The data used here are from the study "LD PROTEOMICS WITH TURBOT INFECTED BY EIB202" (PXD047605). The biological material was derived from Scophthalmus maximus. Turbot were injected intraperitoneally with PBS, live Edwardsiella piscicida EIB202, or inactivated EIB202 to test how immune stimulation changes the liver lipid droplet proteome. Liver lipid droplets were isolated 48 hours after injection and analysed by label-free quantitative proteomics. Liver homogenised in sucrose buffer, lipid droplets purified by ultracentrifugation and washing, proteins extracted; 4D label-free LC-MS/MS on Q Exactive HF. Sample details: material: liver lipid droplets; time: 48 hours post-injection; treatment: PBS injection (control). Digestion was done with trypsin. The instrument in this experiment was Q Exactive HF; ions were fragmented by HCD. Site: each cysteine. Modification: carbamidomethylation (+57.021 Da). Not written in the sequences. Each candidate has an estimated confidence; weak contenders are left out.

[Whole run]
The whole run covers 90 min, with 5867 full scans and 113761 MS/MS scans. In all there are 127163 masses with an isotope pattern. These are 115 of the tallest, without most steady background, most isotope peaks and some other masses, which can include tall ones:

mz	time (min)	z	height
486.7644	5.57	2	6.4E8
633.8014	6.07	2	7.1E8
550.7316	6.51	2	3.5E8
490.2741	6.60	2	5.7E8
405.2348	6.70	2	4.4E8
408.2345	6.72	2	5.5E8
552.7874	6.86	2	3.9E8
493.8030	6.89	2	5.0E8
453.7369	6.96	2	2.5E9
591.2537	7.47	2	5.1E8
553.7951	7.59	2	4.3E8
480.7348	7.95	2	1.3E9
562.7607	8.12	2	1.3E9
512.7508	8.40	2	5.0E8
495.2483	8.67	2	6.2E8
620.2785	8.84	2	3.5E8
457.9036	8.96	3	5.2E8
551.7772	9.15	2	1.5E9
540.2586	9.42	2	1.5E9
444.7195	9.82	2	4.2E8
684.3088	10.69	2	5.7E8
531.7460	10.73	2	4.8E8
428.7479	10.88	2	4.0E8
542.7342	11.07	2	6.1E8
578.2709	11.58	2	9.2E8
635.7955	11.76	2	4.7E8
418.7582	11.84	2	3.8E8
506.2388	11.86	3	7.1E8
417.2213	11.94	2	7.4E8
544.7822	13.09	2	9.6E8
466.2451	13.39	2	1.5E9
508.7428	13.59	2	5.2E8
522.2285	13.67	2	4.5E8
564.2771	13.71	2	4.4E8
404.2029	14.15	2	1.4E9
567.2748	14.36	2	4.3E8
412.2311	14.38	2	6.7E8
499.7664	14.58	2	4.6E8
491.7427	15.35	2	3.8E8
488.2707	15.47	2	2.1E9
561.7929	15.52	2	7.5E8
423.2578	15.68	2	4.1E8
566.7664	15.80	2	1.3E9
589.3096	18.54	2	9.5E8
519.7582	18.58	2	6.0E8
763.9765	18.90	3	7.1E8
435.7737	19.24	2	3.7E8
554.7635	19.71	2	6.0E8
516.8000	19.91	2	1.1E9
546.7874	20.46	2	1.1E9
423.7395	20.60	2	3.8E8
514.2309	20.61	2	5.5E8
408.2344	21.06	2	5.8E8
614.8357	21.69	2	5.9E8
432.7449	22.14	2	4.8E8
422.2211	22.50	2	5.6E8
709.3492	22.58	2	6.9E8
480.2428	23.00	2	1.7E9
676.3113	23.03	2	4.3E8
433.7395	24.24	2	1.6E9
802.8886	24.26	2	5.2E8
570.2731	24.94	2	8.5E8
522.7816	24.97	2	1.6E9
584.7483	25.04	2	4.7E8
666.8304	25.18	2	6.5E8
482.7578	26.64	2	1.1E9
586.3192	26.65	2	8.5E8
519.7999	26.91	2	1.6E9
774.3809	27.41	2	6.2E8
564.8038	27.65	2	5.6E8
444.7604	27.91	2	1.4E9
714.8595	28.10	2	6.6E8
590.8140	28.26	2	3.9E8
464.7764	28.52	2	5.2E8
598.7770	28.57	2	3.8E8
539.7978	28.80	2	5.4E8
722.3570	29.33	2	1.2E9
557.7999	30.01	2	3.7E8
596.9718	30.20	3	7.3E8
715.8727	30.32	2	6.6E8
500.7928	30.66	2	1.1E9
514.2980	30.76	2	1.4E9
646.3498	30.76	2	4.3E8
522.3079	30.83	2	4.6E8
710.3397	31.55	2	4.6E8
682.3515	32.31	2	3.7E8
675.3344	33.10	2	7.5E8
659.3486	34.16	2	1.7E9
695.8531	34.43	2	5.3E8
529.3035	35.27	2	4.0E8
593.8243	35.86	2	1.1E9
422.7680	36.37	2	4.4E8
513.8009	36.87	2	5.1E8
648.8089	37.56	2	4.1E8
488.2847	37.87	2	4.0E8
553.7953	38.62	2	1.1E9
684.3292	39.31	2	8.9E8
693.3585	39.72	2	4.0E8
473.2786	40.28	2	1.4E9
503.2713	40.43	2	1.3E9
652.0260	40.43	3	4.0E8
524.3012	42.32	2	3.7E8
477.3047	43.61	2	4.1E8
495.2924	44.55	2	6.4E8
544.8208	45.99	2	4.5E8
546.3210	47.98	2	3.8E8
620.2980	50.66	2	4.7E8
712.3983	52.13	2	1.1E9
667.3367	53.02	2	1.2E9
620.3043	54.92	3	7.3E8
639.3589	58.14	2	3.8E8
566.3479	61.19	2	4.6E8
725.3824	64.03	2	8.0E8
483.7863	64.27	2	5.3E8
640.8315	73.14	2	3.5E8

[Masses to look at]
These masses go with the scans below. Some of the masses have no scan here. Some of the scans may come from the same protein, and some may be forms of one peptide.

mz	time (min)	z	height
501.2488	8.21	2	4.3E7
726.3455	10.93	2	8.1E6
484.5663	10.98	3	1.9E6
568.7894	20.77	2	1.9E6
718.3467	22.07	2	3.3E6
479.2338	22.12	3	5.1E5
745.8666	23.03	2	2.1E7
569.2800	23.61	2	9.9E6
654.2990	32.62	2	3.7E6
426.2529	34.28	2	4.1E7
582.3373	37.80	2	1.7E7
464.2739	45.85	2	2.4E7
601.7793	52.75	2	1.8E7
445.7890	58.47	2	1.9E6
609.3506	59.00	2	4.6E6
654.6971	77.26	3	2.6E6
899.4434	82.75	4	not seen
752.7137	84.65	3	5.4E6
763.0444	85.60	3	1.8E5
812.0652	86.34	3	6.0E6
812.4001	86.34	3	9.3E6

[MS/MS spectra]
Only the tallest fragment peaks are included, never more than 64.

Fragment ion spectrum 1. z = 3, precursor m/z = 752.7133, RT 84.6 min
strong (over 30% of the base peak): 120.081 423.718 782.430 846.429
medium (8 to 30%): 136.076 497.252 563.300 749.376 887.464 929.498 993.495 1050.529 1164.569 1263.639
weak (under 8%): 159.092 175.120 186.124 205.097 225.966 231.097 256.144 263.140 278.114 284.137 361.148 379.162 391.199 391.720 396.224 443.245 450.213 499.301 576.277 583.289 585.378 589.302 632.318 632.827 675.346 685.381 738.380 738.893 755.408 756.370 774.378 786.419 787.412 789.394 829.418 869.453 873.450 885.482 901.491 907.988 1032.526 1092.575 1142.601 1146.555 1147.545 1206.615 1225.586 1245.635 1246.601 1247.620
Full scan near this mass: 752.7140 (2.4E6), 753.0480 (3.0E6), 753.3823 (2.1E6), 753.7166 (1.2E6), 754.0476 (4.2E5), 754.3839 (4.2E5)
Putative IDs:
* FGSSPLGQLYNVFPWLM[Oxidation]QR, 0.99
Assignments:
m/z 120.08: imm F
m/z 136.08: imm Y
m/z 159.09: imm W
m/z 175.12: y_1
m/z 205.10: b_2
m/z 256.14: int(PW-CO)
m/z 278.11: int(YN)
m/z 284.14: int(PW)
m/z 361.15: b_4-H2O
m/z 379.16: b_4
m/z 391.20: int(LYN)
m/z 391.72: y_6-CH4SO^2
m/z 396.22: int(PLGQ)
m/z 423.72: y_6^2
m/z 450.21: y_3
m/z 497.25: y_7^2
m/z 499.30: y_4-CH4SO
m/z 563.30: y_4
m/z 589.30: b_6
m/z 685.38: y_5-CH4SO
m/z 749.38: y_5
m/z 756.37: b_8-H2O
m/z 774.38: b_8
m/z 782.43: y_6-CH4SO
m/z 846.43: y_6
m/z 869.45: b_9-H2O
m/z 887.46: b_9
m/z 929.50: y_7-CH4SO
m/z 993.50: y_7
m/z 1032.53: b_10-H2O
m/z 1050.53: b_10
m/z 1092.58: y_8
m/z 1146.56: b_11-H2O
m/z 1147.55: b_11-NH3
m/z 1164.57: b_11
m/z 1206.62: y_9
m/z 1245.64: b_12-H2O
m/z 1246.60: b_12-NH3
m/z 1263.64: b_12

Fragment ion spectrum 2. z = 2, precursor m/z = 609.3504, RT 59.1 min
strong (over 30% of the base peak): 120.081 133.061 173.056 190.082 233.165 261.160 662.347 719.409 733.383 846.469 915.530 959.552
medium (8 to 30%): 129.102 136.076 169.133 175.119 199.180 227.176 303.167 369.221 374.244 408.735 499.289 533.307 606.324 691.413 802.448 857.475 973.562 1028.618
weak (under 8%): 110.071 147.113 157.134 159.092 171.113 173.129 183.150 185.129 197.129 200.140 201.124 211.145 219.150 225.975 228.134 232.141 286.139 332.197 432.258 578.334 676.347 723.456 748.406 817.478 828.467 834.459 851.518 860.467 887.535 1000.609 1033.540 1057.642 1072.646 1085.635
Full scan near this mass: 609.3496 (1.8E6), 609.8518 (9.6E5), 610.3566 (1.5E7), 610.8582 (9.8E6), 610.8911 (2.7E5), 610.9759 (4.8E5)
Putative IDs:
* LPPGPSGLPVIGN, 0.99
Assignments:
m/z 133.06: y_1
m/z 173.06: y_2-NH3
m/z 183.15: a_2
m/z 190.08: y_2
m/z 211.15: b_2
m/z 286.14: y_3-NH3
m/z 303.17: y_3
m/z 499.29: y_5
m/z 578.33: a_7
m/z 606.32: b_7
m/z 691.41: a_8
m/z 719.41: b_8
m/z 887.54: a_10
m/z 915.53: b_10
m/z 1028.62: b_11
m/z 1057.64: a_12
m/z 1085.64: b_12

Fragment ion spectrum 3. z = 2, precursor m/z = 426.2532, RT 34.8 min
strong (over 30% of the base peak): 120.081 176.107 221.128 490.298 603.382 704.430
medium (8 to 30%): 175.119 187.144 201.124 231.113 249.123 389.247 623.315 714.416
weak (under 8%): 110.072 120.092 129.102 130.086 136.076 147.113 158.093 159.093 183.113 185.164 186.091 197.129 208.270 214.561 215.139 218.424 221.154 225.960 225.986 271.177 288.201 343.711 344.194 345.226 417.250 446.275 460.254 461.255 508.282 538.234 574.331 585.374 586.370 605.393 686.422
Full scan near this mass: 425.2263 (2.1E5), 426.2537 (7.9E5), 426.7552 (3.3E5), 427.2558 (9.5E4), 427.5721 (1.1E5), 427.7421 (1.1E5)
Putative IDs:
* FTLTTLR, 0.99
Assignments:
m/z 120.08: imm F
m/z 158.09: y_1-NH3
m/z 175.12: y_1
m/z 187.14: int(TL-CO)
m/z 197.13: int(TL-H2O)
m/z 215.14: int(TL)
m/z 221.13: a_2
m/z 231.11: b_2-H2O
m/z 249.12: b_2
m/z 271.18: y_2-NH3
m/z 288.20: y_2
m/z 343.71: y_6-H2O^2
m/z 344.19: b_3-H2O
m/z 389.25: y_3
m/z 417.25: p-H2O^2
m/z 490.30: y_4
m/z 585.37: y_5-H2O
m/z 603.38: y_5
m/z 686.42: y_6-H2O
m/z 704.43: y_6

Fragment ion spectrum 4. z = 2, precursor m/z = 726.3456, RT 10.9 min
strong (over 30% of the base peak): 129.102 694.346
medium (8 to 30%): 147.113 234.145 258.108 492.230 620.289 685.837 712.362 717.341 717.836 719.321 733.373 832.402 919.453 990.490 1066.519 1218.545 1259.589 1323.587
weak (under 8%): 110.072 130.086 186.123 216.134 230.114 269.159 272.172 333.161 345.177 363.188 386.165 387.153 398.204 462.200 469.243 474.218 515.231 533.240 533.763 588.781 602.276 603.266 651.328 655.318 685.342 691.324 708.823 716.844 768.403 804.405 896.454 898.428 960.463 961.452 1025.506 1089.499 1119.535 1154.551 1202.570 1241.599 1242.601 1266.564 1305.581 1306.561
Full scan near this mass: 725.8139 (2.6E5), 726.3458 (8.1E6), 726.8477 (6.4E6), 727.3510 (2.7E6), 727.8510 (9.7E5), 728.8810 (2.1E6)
Putative IDs:
* KGM[Oxidation]EAWIQEESK, 0.99
Assignments:
m/z 129.10: y_1-H2O
m/z 130.09: y_1-NH3
m/z 147.11: y_1
m/z 186.12: b_2
m/z 216.13: y_2-H2O
m/z 230.11: int(QE-CO)
m/z 234.15: y_2
m/z 258.11: int(QE)
m/z 269.16: b_3-CH4SO
m/z 333.16: b_3
m/z 345.18: y_3-H2O
m/z 363.19: y_3
m/z 387.15: int(QEE)
m/z 398.20: b_4-CH4SO
m/z 462.20: b_4
m/z 469.24: b_5-CH4SO
m/z 474.22: y_4-H2O
m/z 492.23: y_4
m/z 515.23: b_5-H2O
m/z 533.24: b_5
m/z 602.28: y_5-H2O
m/z 603.27: y_5-NH3
m/z 620.29: y_5
m/z 655.32: b_6-CH4SO
m/z 691.32: a_6
m/z 694.35: p-CH4SO^2
m/z 717.34: p-H2O^2
m/z 717.84: p-NH3^2
m/z 719.32: b_6
m/z 733.37: y_6
m/z 768.40: b_7-CH4SO
m/z 804.41: a_7
m/z 832.40: b_7
m/z 919.45: y_7
m/z 960.46: b_8
m/z 990.49: y_8
m/z 1025.51: b_9-CH4SO
m/z 1089.50: b_9
m/z 1119.54: y_9
m/z 1154.55: b_10-CH4SO
m/z 1202.57: y_10-CH4SO
m/z 1218.55: b_10
m/z 1259.59: y_11-CH4SO
m/z 1266.56: y_10
m/z 1305.58: b_11
m/z 1306.56: y_11-NH3
m/z 1323.59: y_11

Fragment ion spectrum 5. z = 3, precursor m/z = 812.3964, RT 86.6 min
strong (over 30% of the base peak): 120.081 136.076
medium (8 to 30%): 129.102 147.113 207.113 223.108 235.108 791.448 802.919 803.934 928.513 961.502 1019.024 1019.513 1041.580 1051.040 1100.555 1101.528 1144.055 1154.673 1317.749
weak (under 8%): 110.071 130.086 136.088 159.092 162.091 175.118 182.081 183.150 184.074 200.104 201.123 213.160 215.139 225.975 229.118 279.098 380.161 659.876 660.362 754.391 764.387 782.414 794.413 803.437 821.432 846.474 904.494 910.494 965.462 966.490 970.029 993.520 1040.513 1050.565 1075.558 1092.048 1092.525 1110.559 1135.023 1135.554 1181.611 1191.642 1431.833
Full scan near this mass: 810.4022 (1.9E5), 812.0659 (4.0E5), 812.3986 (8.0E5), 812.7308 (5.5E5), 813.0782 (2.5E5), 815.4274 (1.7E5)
Putative IDs:
* FSYDDDNFLYLLHTISETLK selected as M+1, 0.99
Assignments:
m/z 110.07: imm H
m/z 120.08: imm F
m/z 129.10: y_1-H2O
m/z 130.09: y_1-NH3
m/z 136.08: imm Y
m/z 147.11: y_1
m/z 201.12: int(IS)
m/z 207.11: a_2
m/z 215.14: int(TI)
m/z 235.11: b_2
m/z 279.10: int(YD)
m/z 380.16: b_3-H2O
m/z 791.45: y_7
m/z 846.47: y_14^2
m/z 910.49: y_8-H2O
m/z 928.51: y_8
m/z 961.50: y_16^2
m/z 1019.02: y_17^2
m/z 1041.58: y_9
m/z 1092.05: y_18-NH3^2
m/z 1100.56: y_18^2
m/z 1135.55: b_19-H2O^2
m/z 1144.06: y_19^2
m/z 1154.67: y_10
m/z 1317.75: y_11

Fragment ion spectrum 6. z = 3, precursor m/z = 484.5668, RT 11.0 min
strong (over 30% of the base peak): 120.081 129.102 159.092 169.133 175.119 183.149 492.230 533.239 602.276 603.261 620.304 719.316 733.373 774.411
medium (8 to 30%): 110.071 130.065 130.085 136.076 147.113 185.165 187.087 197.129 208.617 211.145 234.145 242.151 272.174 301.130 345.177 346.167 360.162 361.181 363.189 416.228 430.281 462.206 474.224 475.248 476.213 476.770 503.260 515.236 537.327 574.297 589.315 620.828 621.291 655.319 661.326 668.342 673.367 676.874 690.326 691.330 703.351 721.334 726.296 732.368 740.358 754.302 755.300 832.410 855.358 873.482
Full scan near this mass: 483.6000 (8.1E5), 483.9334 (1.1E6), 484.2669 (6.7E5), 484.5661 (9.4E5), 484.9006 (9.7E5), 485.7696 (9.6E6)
The same neutral mass as scan 4, at another charge and at about the same time. The peaks in common include that scan's b_5, b_6, b_7, y_1, y_2, y_3, y_4 and y_6.
Putative IDs:
* KGM[Oxidation]EAWIQEESK, 0.99
Assignments:
m/z 129.10: y_1-H2O
m/z 130.09: y_1-NH3
m/z 147.11: y_1
m/z 159.09: imm W
m/z 234.15: y_2
m/z 345.18: y_3-H2O
m/z 360.16: b_6^2
m/z 363.19: y_3
m/z 462.21: b_4
m/z 474.22: y_4-H2O
m/z 492.23: y_4
m/z 515.24: b_5-H2O
m/z 533.24: b_5
m/z 602.28: y_5-H2O
m/z 603.26: y_5-NH3
m/z 655.32: b_6-CH4SO
m/z 719.32: b_6
m/z 733.37: y_6
m/z 832.41: b_7

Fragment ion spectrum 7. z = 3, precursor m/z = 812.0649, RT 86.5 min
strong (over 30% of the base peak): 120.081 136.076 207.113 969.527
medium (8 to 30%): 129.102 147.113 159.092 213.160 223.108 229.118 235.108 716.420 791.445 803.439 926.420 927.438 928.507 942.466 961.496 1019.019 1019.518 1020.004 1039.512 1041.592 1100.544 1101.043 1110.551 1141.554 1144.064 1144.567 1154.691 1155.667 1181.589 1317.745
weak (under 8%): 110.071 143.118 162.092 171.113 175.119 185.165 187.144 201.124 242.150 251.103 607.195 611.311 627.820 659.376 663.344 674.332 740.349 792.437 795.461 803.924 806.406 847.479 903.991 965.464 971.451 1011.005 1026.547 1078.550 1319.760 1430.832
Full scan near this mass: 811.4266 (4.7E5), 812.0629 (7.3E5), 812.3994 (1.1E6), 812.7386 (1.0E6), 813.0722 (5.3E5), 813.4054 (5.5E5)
Putative IDs:
* FSYDDDNFLYLLHTISETLK, 0.99
Assignments:
m/z 110.07: imm H
m/z 120.08: imm F
m/z 129.10: y_1-H2O
m/z 136.08: imm Y
m/z 147.11: y_1
m/z 201.12: int(IS)
m/z 207.11: a_2
m/z 223.11: int(SY-CO)
m/z 235.11: b_2
m/z 251.10: int(SY)
m/z 659.38: y_11^2
m/z 791.45: y_7
m/z 806.41: p-NH3^3
m/z 903.99: y_15^2
m/z 928.51: y_8
m/z 961.50: y_16^2
m/z 1019.02: y_17^2
m/z 1019.52: y_17^2 iso1
m/z 1041.59: y_9
m/z 1100.54: y_18^2
m/z 1101.04: y_18^2 iso1
m/z 1144.06: y_19^2
m/z 1144.57: y_19^2 iso1
m/z 1154.69: y_10
m/z 1317.75: y_11
m/z 1430.83: y_12

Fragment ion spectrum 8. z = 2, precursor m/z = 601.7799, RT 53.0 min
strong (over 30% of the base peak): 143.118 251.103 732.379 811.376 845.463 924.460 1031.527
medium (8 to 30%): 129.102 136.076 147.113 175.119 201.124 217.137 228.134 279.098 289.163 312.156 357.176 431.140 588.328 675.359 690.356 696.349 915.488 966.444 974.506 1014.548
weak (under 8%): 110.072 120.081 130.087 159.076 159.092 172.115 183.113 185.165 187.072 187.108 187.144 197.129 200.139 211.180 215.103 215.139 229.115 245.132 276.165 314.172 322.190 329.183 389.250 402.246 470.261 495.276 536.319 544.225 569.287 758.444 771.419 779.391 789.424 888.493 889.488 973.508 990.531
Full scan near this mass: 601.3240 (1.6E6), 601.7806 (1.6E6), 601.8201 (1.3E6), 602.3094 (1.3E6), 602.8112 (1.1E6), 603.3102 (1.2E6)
Putative IDs:
* DYIDCFLTR, 0.99
Assignments:
m/z 120.08: imm F
m/z 136.08: imm Y
m/z 175.12: y_1
m/z 251.10: a_2
m/z 276.17: y_2
m/z 279.10: b_2
m/z 389.25: y_3
m/z 536.32: y_4
m/z 696.35: y_5
m/z 811.38: y_6
m/z 924.46: y_7

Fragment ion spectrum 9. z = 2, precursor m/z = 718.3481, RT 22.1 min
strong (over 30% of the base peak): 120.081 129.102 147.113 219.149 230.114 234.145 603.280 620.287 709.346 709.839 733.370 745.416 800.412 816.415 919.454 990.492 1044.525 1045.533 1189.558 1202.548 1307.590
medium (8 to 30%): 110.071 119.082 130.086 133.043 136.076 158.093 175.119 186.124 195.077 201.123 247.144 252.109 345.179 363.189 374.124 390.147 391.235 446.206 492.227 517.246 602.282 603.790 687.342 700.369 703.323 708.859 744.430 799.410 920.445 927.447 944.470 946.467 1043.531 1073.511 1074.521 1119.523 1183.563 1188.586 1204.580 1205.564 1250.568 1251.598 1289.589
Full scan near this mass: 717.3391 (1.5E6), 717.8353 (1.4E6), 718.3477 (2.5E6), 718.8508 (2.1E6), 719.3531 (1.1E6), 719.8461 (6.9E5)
Against scan 4, the neutral mass is about 15.99 Da lighter. Recurring here: that scan's y_2, y_3, y_4, y_5, y_6, y_7, y_8 and y_9. Moved by the same mass: that scan's b_4 to 446.21, b_5 to 517.25, b_6 to 703.32, b_7 to 816.42, b_8 to 944.47.
Putative IDs:
* KGMEAWIQEESK, 0.99
Assignments:
m/z 129.10: y_1-H2O
m/z 130.09: y_1-NH3
m/z 147.11: y_1
m/z 186.12: b_2
m/z 234.15: y_2
m/z 345.18: y_3-H2O
m/z 363.19: y_3
m/z 446.21: b_4
m/z 492.23: y_4
m/z 517.25: b_5
m/z 602.28: y_5-H2O
m/z 620.29: y_5
m/z 703.32: b_6
m/z 709.35: p-H2O^2
m/z 709.84: p-NH3^2
m/z 733.37: y_6
m/z 816.42: b_7
m/z 919.45: y_7
m/z 927.45: b_8-NH3
m/z 944.47: b_8
m/z 990.49: y_8
m/z 1073.51: b_9
m/z 1074.52: b_9 iso1
m/z 1119.52: y_9
m/z 1202.55: b_10
m/z 1250.57: y_10
m/z 1289.59: b_11
m/z 1307.59: y_11

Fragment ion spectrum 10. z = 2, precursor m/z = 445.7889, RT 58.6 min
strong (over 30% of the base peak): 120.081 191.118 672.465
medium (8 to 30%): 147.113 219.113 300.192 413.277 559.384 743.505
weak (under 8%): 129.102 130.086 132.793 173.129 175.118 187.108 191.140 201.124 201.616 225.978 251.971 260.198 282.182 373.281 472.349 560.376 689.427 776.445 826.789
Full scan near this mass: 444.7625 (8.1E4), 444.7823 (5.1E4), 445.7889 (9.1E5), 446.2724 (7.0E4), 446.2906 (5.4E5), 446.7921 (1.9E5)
Putative IDs:
* FALSVLIK, 0.99
Assignments:
m/z 120.08: imm F
m/z 129.10: y_1-H2O
m/z 130.09: y_1-NH3
m/z 147.11: y_1
m/z 173.13: int(LS-CO)
m/z 187.11: int(SV)
m/z 191.12: a_2
m/z 201.12: int(LS)
m/z 219.11: b_2
m/z 260.20: y_2
m/z 282.18: int(LSV-H2O)
m/z 300.19: int(LSV)
m/z 373.28: y_3
m/z 413.28: int(LSVL)
m/z 472.35: y_4
m/z 559.38: y_5
m/z 672.47: y_6
m/z 743.51: y_7

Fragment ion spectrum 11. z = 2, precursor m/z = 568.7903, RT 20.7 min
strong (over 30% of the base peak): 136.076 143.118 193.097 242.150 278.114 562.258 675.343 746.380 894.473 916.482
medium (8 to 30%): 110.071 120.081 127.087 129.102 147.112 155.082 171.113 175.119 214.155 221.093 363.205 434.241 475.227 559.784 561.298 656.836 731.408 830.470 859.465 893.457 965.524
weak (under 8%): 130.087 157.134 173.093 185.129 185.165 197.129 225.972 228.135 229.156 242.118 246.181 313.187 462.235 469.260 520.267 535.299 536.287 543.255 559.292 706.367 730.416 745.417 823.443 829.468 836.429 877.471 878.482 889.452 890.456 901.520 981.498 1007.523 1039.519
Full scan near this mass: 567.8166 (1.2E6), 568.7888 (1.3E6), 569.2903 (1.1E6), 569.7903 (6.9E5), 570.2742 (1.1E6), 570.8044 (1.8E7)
Putative IDs:
* GYGLAISNGER, 0.99
Assignments:
m/z 136.08: imm Y
m/z 143.12: int(GL-CO)
m/z 157.13: int(LA-CO)
m/z 171.11: int(GL)
m/z 175.12: y_1
m/z 185.13: int(LA)
m/z 193.10: a_2
m/z 221.09: b_2
m/z 242.15: int(GLA)
m/z 278.11: b_3
m/z 434.24: a_5
m/z 462.24: b_5
m/z 475.23: y_4
m/z 559.78: p-H2O^2
m/z 562.26: y_5
m/z 675.34: y_6
m/z 746.38: y_7
m/z 859.47: y_8
m/z 916.48: y_9

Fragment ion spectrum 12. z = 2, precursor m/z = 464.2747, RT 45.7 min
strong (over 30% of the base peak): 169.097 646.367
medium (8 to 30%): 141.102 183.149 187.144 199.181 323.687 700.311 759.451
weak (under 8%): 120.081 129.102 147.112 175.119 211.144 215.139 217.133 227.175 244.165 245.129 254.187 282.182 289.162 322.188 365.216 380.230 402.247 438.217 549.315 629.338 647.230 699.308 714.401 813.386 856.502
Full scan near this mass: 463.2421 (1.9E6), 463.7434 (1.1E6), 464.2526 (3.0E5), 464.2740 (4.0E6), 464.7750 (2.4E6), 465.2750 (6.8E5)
Putative IDs:
* APIPFLNR, 0.99
Assignments:
m/z 120.08: imm F
m/z 141.10: a_2
m/z 169.10: b_2
m/z 175.12: y_1
m/z 183.15: int(PI-CO)
m/z 211.14: int(PI)
m/z 217.13: int(PF-CO)
m/z 245.13: int(PF)
m/z 254.19: a_3
m/z 282.18: b_3
m/z 289.16: y_2
m/z 323.69: y_5^2
m/z 380.23: y_6^2
m/z 402.25: y_3
m/z 549.32: y_4
m/z 629.34: y_5-NH3
m/z 646.37: y_5
m/z 759.45: y_6
m/z 856.50: y_7

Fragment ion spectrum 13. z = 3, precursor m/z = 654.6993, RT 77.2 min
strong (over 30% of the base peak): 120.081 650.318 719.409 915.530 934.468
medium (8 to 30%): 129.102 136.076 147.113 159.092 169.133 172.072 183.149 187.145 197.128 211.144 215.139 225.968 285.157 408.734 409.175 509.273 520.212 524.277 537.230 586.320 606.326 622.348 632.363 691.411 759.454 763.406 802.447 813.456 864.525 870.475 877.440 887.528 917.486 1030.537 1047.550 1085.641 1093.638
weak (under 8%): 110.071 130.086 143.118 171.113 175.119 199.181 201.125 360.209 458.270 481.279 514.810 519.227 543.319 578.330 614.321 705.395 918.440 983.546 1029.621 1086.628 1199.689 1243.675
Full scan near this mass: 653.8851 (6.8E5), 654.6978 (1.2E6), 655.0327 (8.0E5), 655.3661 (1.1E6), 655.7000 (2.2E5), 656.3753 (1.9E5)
Relative to scan 2, this peptide measures about 744.39 Da heavier. The peaks in common include scan 2's b_2, b_7, b_8, b_10 and b_12. Shifted by that mass: that scan's y_1 to 877.44 (y_7 here), y_2 to 934.47 (y_8 here), y_3 to 1047.55 (y_9 here), y_5 to 1243.68 (y_11 here).
Putative IDs:
* LPPGPSGLPVIGNLLQM[Oxidation]DK, 0.98
Assignments:
m/z 129.10: y_1-H2O
m/z 130.09: y_1-NH3
m/z 143.12: int(GL-CO)
m/z 147.11: y_1
m/z 169.13: int(PV-CO)
m/z 171.11: int(GL)
m/z 172.07: int(GN)
m/z 183.15: a_2
m/z 197.13: int(PV)
m/z 211.14: b_2
m/z 285.16: int(IGN)
m/z 409.18: y_3
m/z 481.28: int(PVIGN)
m/z 509.27: int(PGPSGL)
m/z 519.23: y_4-H2O
m/z 520.21: y_4-NH3
m/z 524.28: y_9^2
m/z 537.23: y_4
m/z 578.33: a_7
m/z 586.32: y_5-CH4SO
m/z 606.33: b_7
m/z 650.32: y_5
m/z 691.41: a_8
m/z 719.41: b_8
m/z 763.41: y_6
m/z 877.44: y_7
m/z 915.53: b_10
m/z 934.47: y_8
m/z 983.55: y_9-CH4SO
m/z 1047.55: y_9
m/z 1085.64: b_12
m/z 1199.69: b_13
m/z 1243.68: y_11

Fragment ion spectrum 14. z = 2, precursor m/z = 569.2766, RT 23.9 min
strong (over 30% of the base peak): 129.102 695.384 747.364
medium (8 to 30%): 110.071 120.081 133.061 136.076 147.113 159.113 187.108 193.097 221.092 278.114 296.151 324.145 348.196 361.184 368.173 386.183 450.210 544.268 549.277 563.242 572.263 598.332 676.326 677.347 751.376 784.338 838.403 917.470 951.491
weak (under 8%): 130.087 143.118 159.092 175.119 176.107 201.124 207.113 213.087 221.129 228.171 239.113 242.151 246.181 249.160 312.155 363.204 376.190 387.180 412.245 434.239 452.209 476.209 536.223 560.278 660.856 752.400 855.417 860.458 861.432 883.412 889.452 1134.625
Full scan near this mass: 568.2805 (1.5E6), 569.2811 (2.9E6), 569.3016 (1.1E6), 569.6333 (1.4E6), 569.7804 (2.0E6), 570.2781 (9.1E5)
Compared with scan 11, the neutral mass is about 0.97 Da heavier. The peaks in common include that scan's b_2, b_3 and y_1. Moved by the same mass: that scan's y_4 to 476.21, y_5 to 563.24, y_6 to 676.33, y_7 to 747.36, y_9 to 917.47.
Putative IDs:
* GYGLAISN[Deamidated]GER, 0.90
Assignments:
m/z 136.08: imm Y
m/z 175.12: y_1
m/z 193.10: a_2
m/z 221.09: b_2
m/z 242.15: int(GLA)
m/z 278.11: b_3
m/z 361.18: y_3
m/z 476.21: y_4
m/z 560.28: p-H2O^2
m/z 563.24: y_5
m/z 676.33: y_6
m/z 747.36: y_7
m/z 917.47: y_9

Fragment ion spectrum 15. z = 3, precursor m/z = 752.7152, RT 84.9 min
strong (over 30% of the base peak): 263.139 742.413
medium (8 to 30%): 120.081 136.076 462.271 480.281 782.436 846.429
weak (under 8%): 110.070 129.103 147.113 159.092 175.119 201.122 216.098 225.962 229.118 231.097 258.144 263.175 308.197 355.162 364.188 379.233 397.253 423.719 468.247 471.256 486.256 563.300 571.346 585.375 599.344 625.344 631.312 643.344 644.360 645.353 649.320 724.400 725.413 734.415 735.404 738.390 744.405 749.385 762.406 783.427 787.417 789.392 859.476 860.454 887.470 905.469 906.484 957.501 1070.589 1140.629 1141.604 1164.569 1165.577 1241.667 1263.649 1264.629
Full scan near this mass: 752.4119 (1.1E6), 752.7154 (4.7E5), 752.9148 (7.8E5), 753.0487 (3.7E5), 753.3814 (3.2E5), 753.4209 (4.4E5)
The same precursor as scan 1 and at about the same time. Shared peaks include that scan's b_9, b_11, b_12, y_1, y_4, y_5, y_6 and y_6^2.
Putative IDs:
* FGSSPLGQLYNVFPWLM[Oxidation]QR, 0.90
Assignments:
m/z 120.08: imm F
m/z 136.08: imm Y
m/z 159.09: imm W
m/z 175.12: y_1
m/z 423.72: y_6^2
m/z 563.30: y_4
m/z 749.39: y_5
m/z 782.44: y_6-CH4SO
m/z 846.43: y_6
m/z 859.48: a_9
m/z 887.47: b_9
m/z 1164.57: b_11
m/z 1165.58: b_11 iso1
m/z 1263.65: b_12

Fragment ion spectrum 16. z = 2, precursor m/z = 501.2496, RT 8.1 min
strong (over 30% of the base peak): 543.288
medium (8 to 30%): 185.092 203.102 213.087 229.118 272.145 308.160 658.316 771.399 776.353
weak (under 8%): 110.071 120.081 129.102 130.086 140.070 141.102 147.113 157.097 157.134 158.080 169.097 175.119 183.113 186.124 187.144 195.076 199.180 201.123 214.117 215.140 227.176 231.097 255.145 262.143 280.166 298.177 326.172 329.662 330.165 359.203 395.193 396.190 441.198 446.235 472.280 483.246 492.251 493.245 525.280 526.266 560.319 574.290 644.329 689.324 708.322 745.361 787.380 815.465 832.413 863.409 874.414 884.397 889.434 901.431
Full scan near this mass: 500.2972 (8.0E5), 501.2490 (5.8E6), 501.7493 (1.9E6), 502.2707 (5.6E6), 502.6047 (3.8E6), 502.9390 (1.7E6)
Putative IDs:
* ETLDPSSPR, 0.99
Assignments:
m/z 157.10: int(PS-CO)
m/z 175.12: y_1
m/z 185.09: int(PS)
m/z 187.14: int(TL-CO)
m/z 201.12: int(LD-CO)
m/z 203.10: a_2
m/z 213.09: b_2-H2O
m/z 215.14: int(TL)
m/z 229.12: int(LD)
m/z 231.10: b_2
m/z 255.15: y_2-NH3
m/z 272.15: y_5^2
m/z 326.17: b_3-H2O
m/z 329.66: y_6^2
m/z 330.17: int(TLD)
m/z 359.20: y_3
m/z 441.20: b_4-H2O
m/z 446.24: y_4
m/z 525.28: y_5-H2O
m/z 526.27: y_5-NH3
m/z 543.29: y_5
m/z 658.32: y_6
m/z 771.40: y_7
Likely interfering peptide: LLSDQAEAR, 2+, precursor 501.77. Ions: b_2 227.18, y_5 574.29, y_6 689.32, y_7 776.35, y_8 889.43

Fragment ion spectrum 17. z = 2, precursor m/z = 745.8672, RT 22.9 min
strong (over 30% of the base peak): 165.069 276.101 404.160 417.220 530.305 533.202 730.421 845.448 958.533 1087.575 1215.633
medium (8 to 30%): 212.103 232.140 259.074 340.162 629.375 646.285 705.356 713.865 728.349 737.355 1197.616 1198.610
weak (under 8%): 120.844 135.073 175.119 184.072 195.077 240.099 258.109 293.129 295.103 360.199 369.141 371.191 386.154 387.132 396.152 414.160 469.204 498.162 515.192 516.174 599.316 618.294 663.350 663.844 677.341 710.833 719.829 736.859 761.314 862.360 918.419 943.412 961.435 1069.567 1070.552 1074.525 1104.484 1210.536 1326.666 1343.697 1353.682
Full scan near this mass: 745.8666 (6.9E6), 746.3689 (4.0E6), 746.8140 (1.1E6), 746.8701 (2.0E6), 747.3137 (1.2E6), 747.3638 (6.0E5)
Putative IDs:
* M[Oxidation]QQEIDTVIGQGR, 0.99
Assignments:
m/z 175.12: y_1
m/z 212.10: b_2-CH4SO
m/z 232.14: y_2
m/z 240.10: int(QE-H2O)
m/z 258.11: int(QE)
m/z 259.07: b_2-NH3
m/z 276.10: b_2
m/z 340.16: b_3-CH4SO
m/z 360.20: y_3
m/z 371.19: int(QEI)
m/z 386.15: b_3-H2O
m/z 387.13: b_3-NH3
m/z 404.16: b_3
m/z 417.22: y_4
m/z 469.20: b_4-CH4SO
m/z 515.19: b_4-H2O
m/z 516.17: b_4-NH3
m/z 530.31: y_5
m/z 533.20: b_4
m/z 599.32: y_11-H2O^2
m/z 618.29: a_5
m/z 629.38: y_6
m/z 646.29: b_5
m/z 663.35: y_12-H2O^2
m/z 713.87: p-CH4SO^2
m/z 730.42: y_7
m/z 736.86: p-H2O^2
m/z 737.36: p-NH3^2
m/z 761.31: b_6
m/z 845.45: y_8
m/z 862.36: b_7
m/z 943.41: b_8-H2O
m/z 958.53: y_9
m/z 961.44: b_8
m/z 1069.57: y_10-H2O
m/z 1070.55: y_10-NH3
m/z 1087.58: y_10
m/z 1197.62: y_11-H2O
m/z 1198.61: y_11-NH3
m/z 1215.63: y_11
m/z 1326.67: y_12-NH3
m/z 1343.70: y_12

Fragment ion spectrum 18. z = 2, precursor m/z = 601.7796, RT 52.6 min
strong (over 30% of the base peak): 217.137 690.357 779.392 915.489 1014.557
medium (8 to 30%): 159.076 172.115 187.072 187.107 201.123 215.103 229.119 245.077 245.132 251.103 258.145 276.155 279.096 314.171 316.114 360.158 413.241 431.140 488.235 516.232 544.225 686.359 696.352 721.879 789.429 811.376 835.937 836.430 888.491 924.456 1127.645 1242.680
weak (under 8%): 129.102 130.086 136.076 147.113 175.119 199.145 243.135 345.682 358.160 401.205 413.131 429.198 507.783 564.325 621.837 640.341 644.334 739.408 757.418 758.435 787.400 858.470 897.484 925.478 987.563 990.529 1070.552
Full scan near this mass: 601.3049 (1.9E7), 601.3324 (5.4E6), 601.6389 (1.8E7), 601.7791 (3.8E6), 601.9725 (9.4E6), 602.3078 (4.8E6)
Same precursor as scan 8 and at about the same time. Recurring here: that scan's b_2, y_1, y_5, y_6 and y_7.
Putative IDs:
* DYIDCFLTR, 0.90
Assignments:
m/z 136.08: imm Y
m/z 175.12: y_1
m/z 251.10: a_2
m/z 279.10: b_2
m/z 696.35: y_5
m/z 811.38: y_6
m/z 924.46: y_7
Likely interfering peptide: MLDAEDIVGTLRPDEK, 3+, precursor 601.30. Ions: y_1 147.11, b_2 245.13, y_2 276.16, b_3 360.16, y_4 488.24, y_5 644.33, y_6 757.42, y_7 858.47, y_8 915.49, y_9 1014.56, y_10 1127.65

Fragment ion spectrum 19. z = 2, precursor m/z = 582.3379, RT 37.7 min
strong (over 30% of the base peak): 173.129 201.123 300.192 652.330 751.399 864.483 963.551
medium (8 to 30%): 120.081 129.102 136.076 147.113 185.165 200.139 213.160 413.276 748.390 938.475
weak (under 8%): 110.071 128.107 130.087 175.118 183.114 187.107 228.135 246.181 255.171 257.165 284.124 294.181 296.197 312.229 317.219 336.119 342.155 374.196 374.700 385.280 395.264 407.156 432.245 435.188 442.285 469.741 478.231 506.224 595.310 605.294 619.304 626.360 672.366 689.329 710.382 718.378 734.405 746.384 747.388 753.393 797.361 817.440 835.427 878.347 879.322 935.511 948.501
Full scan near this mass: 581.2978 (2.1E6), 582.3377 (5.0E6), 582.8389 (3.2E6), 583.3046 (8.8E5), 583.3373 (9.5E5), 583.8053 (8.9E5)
Putative IDs:
* TVVLVGYDAVK, 0.99
Assignments:
m/z 129.10: y_1-H2O
m/z 130.09: y_1-NH3
m/z 136.08: imm Y
m/z 147.11: y_1
m/z 173.13: a_2
m/z 183.11: b_2-H2O
m/z 185.17: int(VL-CO)
m/z 201.12: b_2
m/z 213.16: int(VL)
m/z 246.18: y_2
m/z 300.19: b_3
m/z 312.23: int(VVL)
m/z 317.22: y_3
m/z 336.12: int(GYD)
m/z 385.28: a_4
m/z 395.26: b_4-H2O
m/z 407.16: int(GYDA)
m/z 413.28: b_4
m/z 432.25: y_4
m/z 435.19: int(VGYD)
m/z 595.31: y_5
m/z 652.33: y_6
m/z 751.40: y_7
m/z 864.48: y_8
m/z 963.55: y_9

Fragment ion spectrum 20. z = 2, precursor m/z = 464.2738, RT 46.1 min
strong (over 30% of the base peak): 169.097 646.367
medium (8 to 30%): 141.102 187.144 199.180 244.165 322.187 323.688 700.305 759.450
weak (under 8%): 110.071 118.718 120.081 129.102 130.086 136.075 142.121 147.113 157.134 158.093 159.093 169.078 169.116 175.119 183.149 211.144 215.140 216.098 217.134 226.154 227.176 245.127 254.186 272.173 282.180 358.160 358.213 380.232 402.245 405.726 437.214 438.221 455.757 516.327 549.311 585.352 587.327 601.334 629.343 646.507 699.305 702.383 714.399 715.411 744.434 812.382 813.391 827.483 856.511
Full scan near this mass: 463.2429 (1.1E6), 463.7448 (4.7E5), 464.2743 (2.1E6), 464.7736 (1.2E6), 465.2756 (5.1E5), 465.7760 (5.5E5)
Same precursor as scan 12 and at about the same time. Recurring here: scan 12's y_1, y_3, y_4, y_5, y_5^2, y_6, y_6^2 and y_7.
Putative IDs:
* APIPFLNR, 0.99
Assignments:
m/z 120.08: imm F
m/z 141.10: a_2
m/z 158.09: y_1-NH3
m/z 169.10: b_2
m/z 175.12: y_1
m/z 183.15: int(PI-CO)
m/z 211.14: int(PI)
m/z 217.13: int(PF-CO)
m/z 245.13: int(PF)
m/z 254.19: a_3
m/z 282.18: b_3
m/z 323.69: y_5^2
m/z 358.21: int(IPF)
m/z 380.23: y_6^2
m/z 402.25: y_3
m/z 455.76: p-NH3^2
m/z 549.31: y_4
m/z 629.34: y_5-NH3
m/z 646.37: y_5
m/z 759.45: y_6
m/z 856.51: y_7

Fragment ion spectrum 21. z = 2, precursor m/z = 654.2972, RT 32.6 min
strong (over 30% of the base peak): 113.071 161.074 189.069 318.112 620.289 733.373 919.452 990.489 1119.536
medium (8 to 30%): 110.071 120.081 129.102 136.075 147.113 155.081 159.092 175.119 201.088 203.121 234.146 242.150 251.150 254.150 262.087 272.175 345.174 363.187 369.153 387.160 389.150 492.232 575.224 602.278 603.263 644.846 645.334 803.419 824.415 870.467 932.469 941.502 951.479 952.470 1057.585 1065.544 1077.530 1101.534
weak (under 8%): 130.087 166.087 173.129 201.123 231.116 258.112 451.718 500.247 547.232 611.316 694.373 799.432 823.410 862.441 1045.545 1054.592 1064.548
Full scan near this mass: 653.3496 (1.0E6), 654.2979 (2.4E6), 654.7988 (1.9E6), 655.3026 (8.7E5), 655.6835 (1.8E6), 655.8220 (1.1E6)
Compared with scan 9, the neutral mass is about 128.10 Da lighter. Recurring here: that scan's y_2, y_3, y_4, y_5, y_6, y_7, y_8 and y_9. Shifted by that mass: that scan's b_4 to 318.11 (b_3 here), b_5 to 389.15 (b_4 here), b_6 to 575.22 (b_5 here).
Putative IDs:
* GMEAWIQEESK, 0.90
Assignments:
m/z 129.10: y_1-H2O
m/z 130.09: y_1-NH3
m/z 147.11: y_1
m/z 159.09: imm W
m/z 161.07: a_2
m/z 189.07: b_2
m/z 201.09: int(EA)
m/z 234.15: y_2
m/z 242.15: int(IQ)
m/z 318.11: b_3
m/z 345.17: y_3-H2O
m/z 363.19: y_3
m/z 389.15: b_4
m/z 451.72: y_7-NH3^2
m/z 492.23: y_4
m/z 500.25: int(EAWI)
m/z 547.23: a_5
m/z 575.22: b_5
m/z 602.28: y_5-H2O
m/z 603.26: y_5-NH3
m/z 620.29: y_5
m/z 733.37: y_6
m/z 919.45: y_7
m/z 990.49: y_8
m/z 1119.54: y_9

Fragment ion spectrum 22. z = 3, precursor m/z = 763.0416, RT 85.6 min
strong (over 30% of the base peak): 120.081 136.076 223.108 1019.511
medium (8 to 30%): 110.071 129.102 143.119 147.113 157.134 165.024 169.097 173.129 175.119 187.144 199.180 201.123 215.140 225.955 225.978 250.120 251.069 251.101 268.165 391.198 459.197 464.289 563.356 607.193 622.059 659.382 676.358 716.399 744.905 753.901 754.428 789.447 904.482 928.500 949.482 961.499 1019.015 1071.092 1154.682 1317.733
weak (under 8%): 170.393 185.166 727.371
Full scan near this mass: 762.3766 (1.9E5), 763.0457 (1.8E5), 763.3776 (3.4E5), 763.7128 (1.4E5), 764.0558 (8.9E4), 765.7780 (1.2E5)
Compared with scan 7, the neutral mass is about 147.07 Da lighter. The peaks in common include that scan's y_1, y_8, y_10, y_11, y_11^2, y_16^2 and y_17^2.
Putative IDs:
* SYDDDNFLYLLHTISETLK, 0.90
Assignments:
m/z 110.07: imm H
m/z 120.08: imm F
m/z 129.10: y_1-H2O
m/z 136.08: imm Y
m/z 147.11: y_1
m/z 173.13: int(IS-CO)
m/z 187.14: int(TI-CO)
m/z 201.12: int(IS)
m/z 215.14: int(TI)
m/z 223.11: a_2
m/z 251.10: b_2
m/z 659.38: y_11^2
m/z 789.45: y_13^2
m/z 928.50: y_8
m/z 961.50: y_16^2
m/z 1019.02: y_17^2
m/z 1019.51: y_17^2 iso1
m/z 1154.68: y_10
m/z 1317.73: y_11

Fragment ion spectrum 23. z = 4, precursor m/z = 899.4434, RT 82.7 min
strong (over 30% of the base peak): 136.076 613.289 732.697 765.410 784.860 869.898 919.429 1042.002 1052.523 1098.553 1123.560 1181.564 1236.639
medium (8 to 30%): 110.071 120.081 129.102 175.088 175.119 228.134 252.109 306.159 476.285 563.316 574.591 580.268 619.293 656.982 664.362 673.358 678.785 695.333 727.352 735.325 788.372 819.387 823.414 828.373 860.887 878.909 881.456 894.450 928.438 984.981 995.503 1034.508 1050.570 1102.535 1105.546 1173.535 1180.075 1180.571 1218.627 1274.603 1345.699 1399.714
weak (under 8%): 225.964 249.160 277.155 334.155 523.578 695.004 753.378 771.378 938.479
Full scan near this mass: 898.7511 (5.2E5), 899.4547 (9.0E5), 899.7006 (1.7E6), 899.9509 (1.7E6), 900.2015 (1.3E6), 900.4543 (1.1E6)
Putative IDs:
* HNPTTEFHYDNLVSTVLNLYLAGTETTSSTIR, 0.90
Assignments:
m/z 110.07: imm H
m/z 120.08: imm F
m/z 136.08: imm Y
m/z 175.09: b_3^2
m/z 175.12: y_1
m/z 228.13: int(NL)
m/z 249.16: int(LY-CO)
m/z 252.11: b_2
m/z 277.16: int(LY)
m/z 476.29: y_4
m/z 523.58: b_13^3
m/z 563.32: y_5
m/z 619.29: b_16^3
m/z 656.98: b_17^3
m/z 664.36: y_6
m/z 678.79: b_11^2
m/z 695.00: b_18^3
m/z 695.33: b_18^3 iso1
m/z 732.70: b_19^3
m/z 735.33: b_12^2
m/z 765.41: y_7
m/z 784.86: b_13^2
m/z 828.37: b_14^2
m/z 869.90: b_15-H2O^2
m/z 878.91: b_15^2
m/z 894.45: y_8
m/z 919.43: b_16-H2O^2
m/z 928.44: b_16^2
m/z 984.98: b_17^2
m/z 995.50: y_9
m/z 1034.51: y_10-H2O
m/z 1042.00: b_18^2
m/z 1052.52: y_10
m/z 1098.55: b_19^2
m/z 1105.55: y_11-H2O
m/z 1123.56: y_11
m/z 1180.08: b_20^2
m/z 1180.57: b_20^2 iso1
m/z 1218.63: y_12-H2O
m/z 1236.64: y_12
m/z 1399.71: y_13

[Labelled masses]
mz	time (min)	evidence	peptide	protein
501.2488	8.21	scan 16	ETLDPSSPR	Cytochrome P450 2G1-like (A0A6A4SG90)
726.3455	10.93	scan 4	KGM[Oxidation]EAWIQEESK	Cytochrome P450 2G1-like (A0A6A4SG90)
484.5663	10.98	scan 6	KGM[Oxidation]EAWIQEESK	Cytochrome P450 2G1-like (A0A6A4SG90)
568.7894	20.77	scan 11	GYGLAISNGER	Cytochrome P450 2G1-like (A0A6A4SG90)
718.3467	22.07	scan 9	KGMEAWIQEESK	Cytochrome P450 2G1-like (A0A6A4SG90)
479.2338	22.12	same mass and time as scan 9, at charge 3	KGMEAWIQEESK	Cytochrome P450 2G1-like (A0A6A4SG90)
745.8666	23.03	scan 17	M[Oxidation]QQEIDTVIGQGR	Cytochrome P450 2G1-like (A0A6A4SG90)
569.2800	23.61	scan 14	GYGLAISN[Deamidated]GER	Cytochrome P450 2G1-like (A0A6A4SG90)
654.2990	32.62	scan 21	GMEAWIQEESK	Cytochrome P450 2G1-like (A0A6A4SG90)
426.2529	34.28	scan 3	FTLTTLR	Cytochrome P450 2G1-like (A0A6A4SG90)
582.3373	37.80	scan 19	TVVLVGYDAVK	Cytochrome P450 2G1-like (A0A6A4SG90)
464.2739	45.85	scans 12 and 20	APIPFLNR	Cytochrome P450 2G1-like (A0A6A4SG90)
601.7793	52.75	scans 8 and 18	DYIDCFLTR	Cytochrome P450 2G1-like (A0A6A4SG90)
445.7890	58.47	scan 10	FALSVLIK	Cytochrome P450 2G1-like (A0A6A4SG90)
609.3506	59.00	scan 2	LPPGPSGLPVIGN	Cytochrome P450 2G1-like (A0A6A4SG90)
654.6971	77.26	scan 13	LPPGPSGLPVIGNLLQM[Oxidation]DK	Cytochrome P450 2G1-like (A0A6A4SG90)
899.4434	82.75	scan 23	HNPTTEFHYDNLVSTVLNLYLAGTETTSSTIR	Cytochrome P450 2G1-like (A0A6A4SG90)
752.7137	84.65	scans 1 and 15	FGSSPLGQLYNVFPWLM[Oxidation]QR	Cytochrome P450 2G1-like (A0A6A4SG90)
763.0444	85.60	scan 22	SYDDDNFLYLLHTISETLK	Cytochrome P450 2G1-like (A0A6A4SG90)
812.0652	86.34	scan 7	FSYDDDNFLYLLHTISETLK	Cytochrome P450 2G1-like (A0A6A4SG90)
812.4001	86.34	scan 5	FSYDDDNFLYLLHTISETLK selected as M+1	Cytochrome P450 2G1-like (A0A6A4SG90)

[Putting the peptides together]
- Scans 1, 2, 3, 4, 5, 6, 7, 8, 9, 10, 11, 12, 13, 14, 15, 16, 17, 18, 19, 20, 21, 22 and 23: 16 peptides of Cytochrome P450 2G1-like (F2P81_016912, A0A6A4SG90). These scans cover residues 29-47, 74-84, 98-105, 109-119, 126-132, 139-150, 187-225, 253-270, 276-315 and 323-335 of its 491 residues.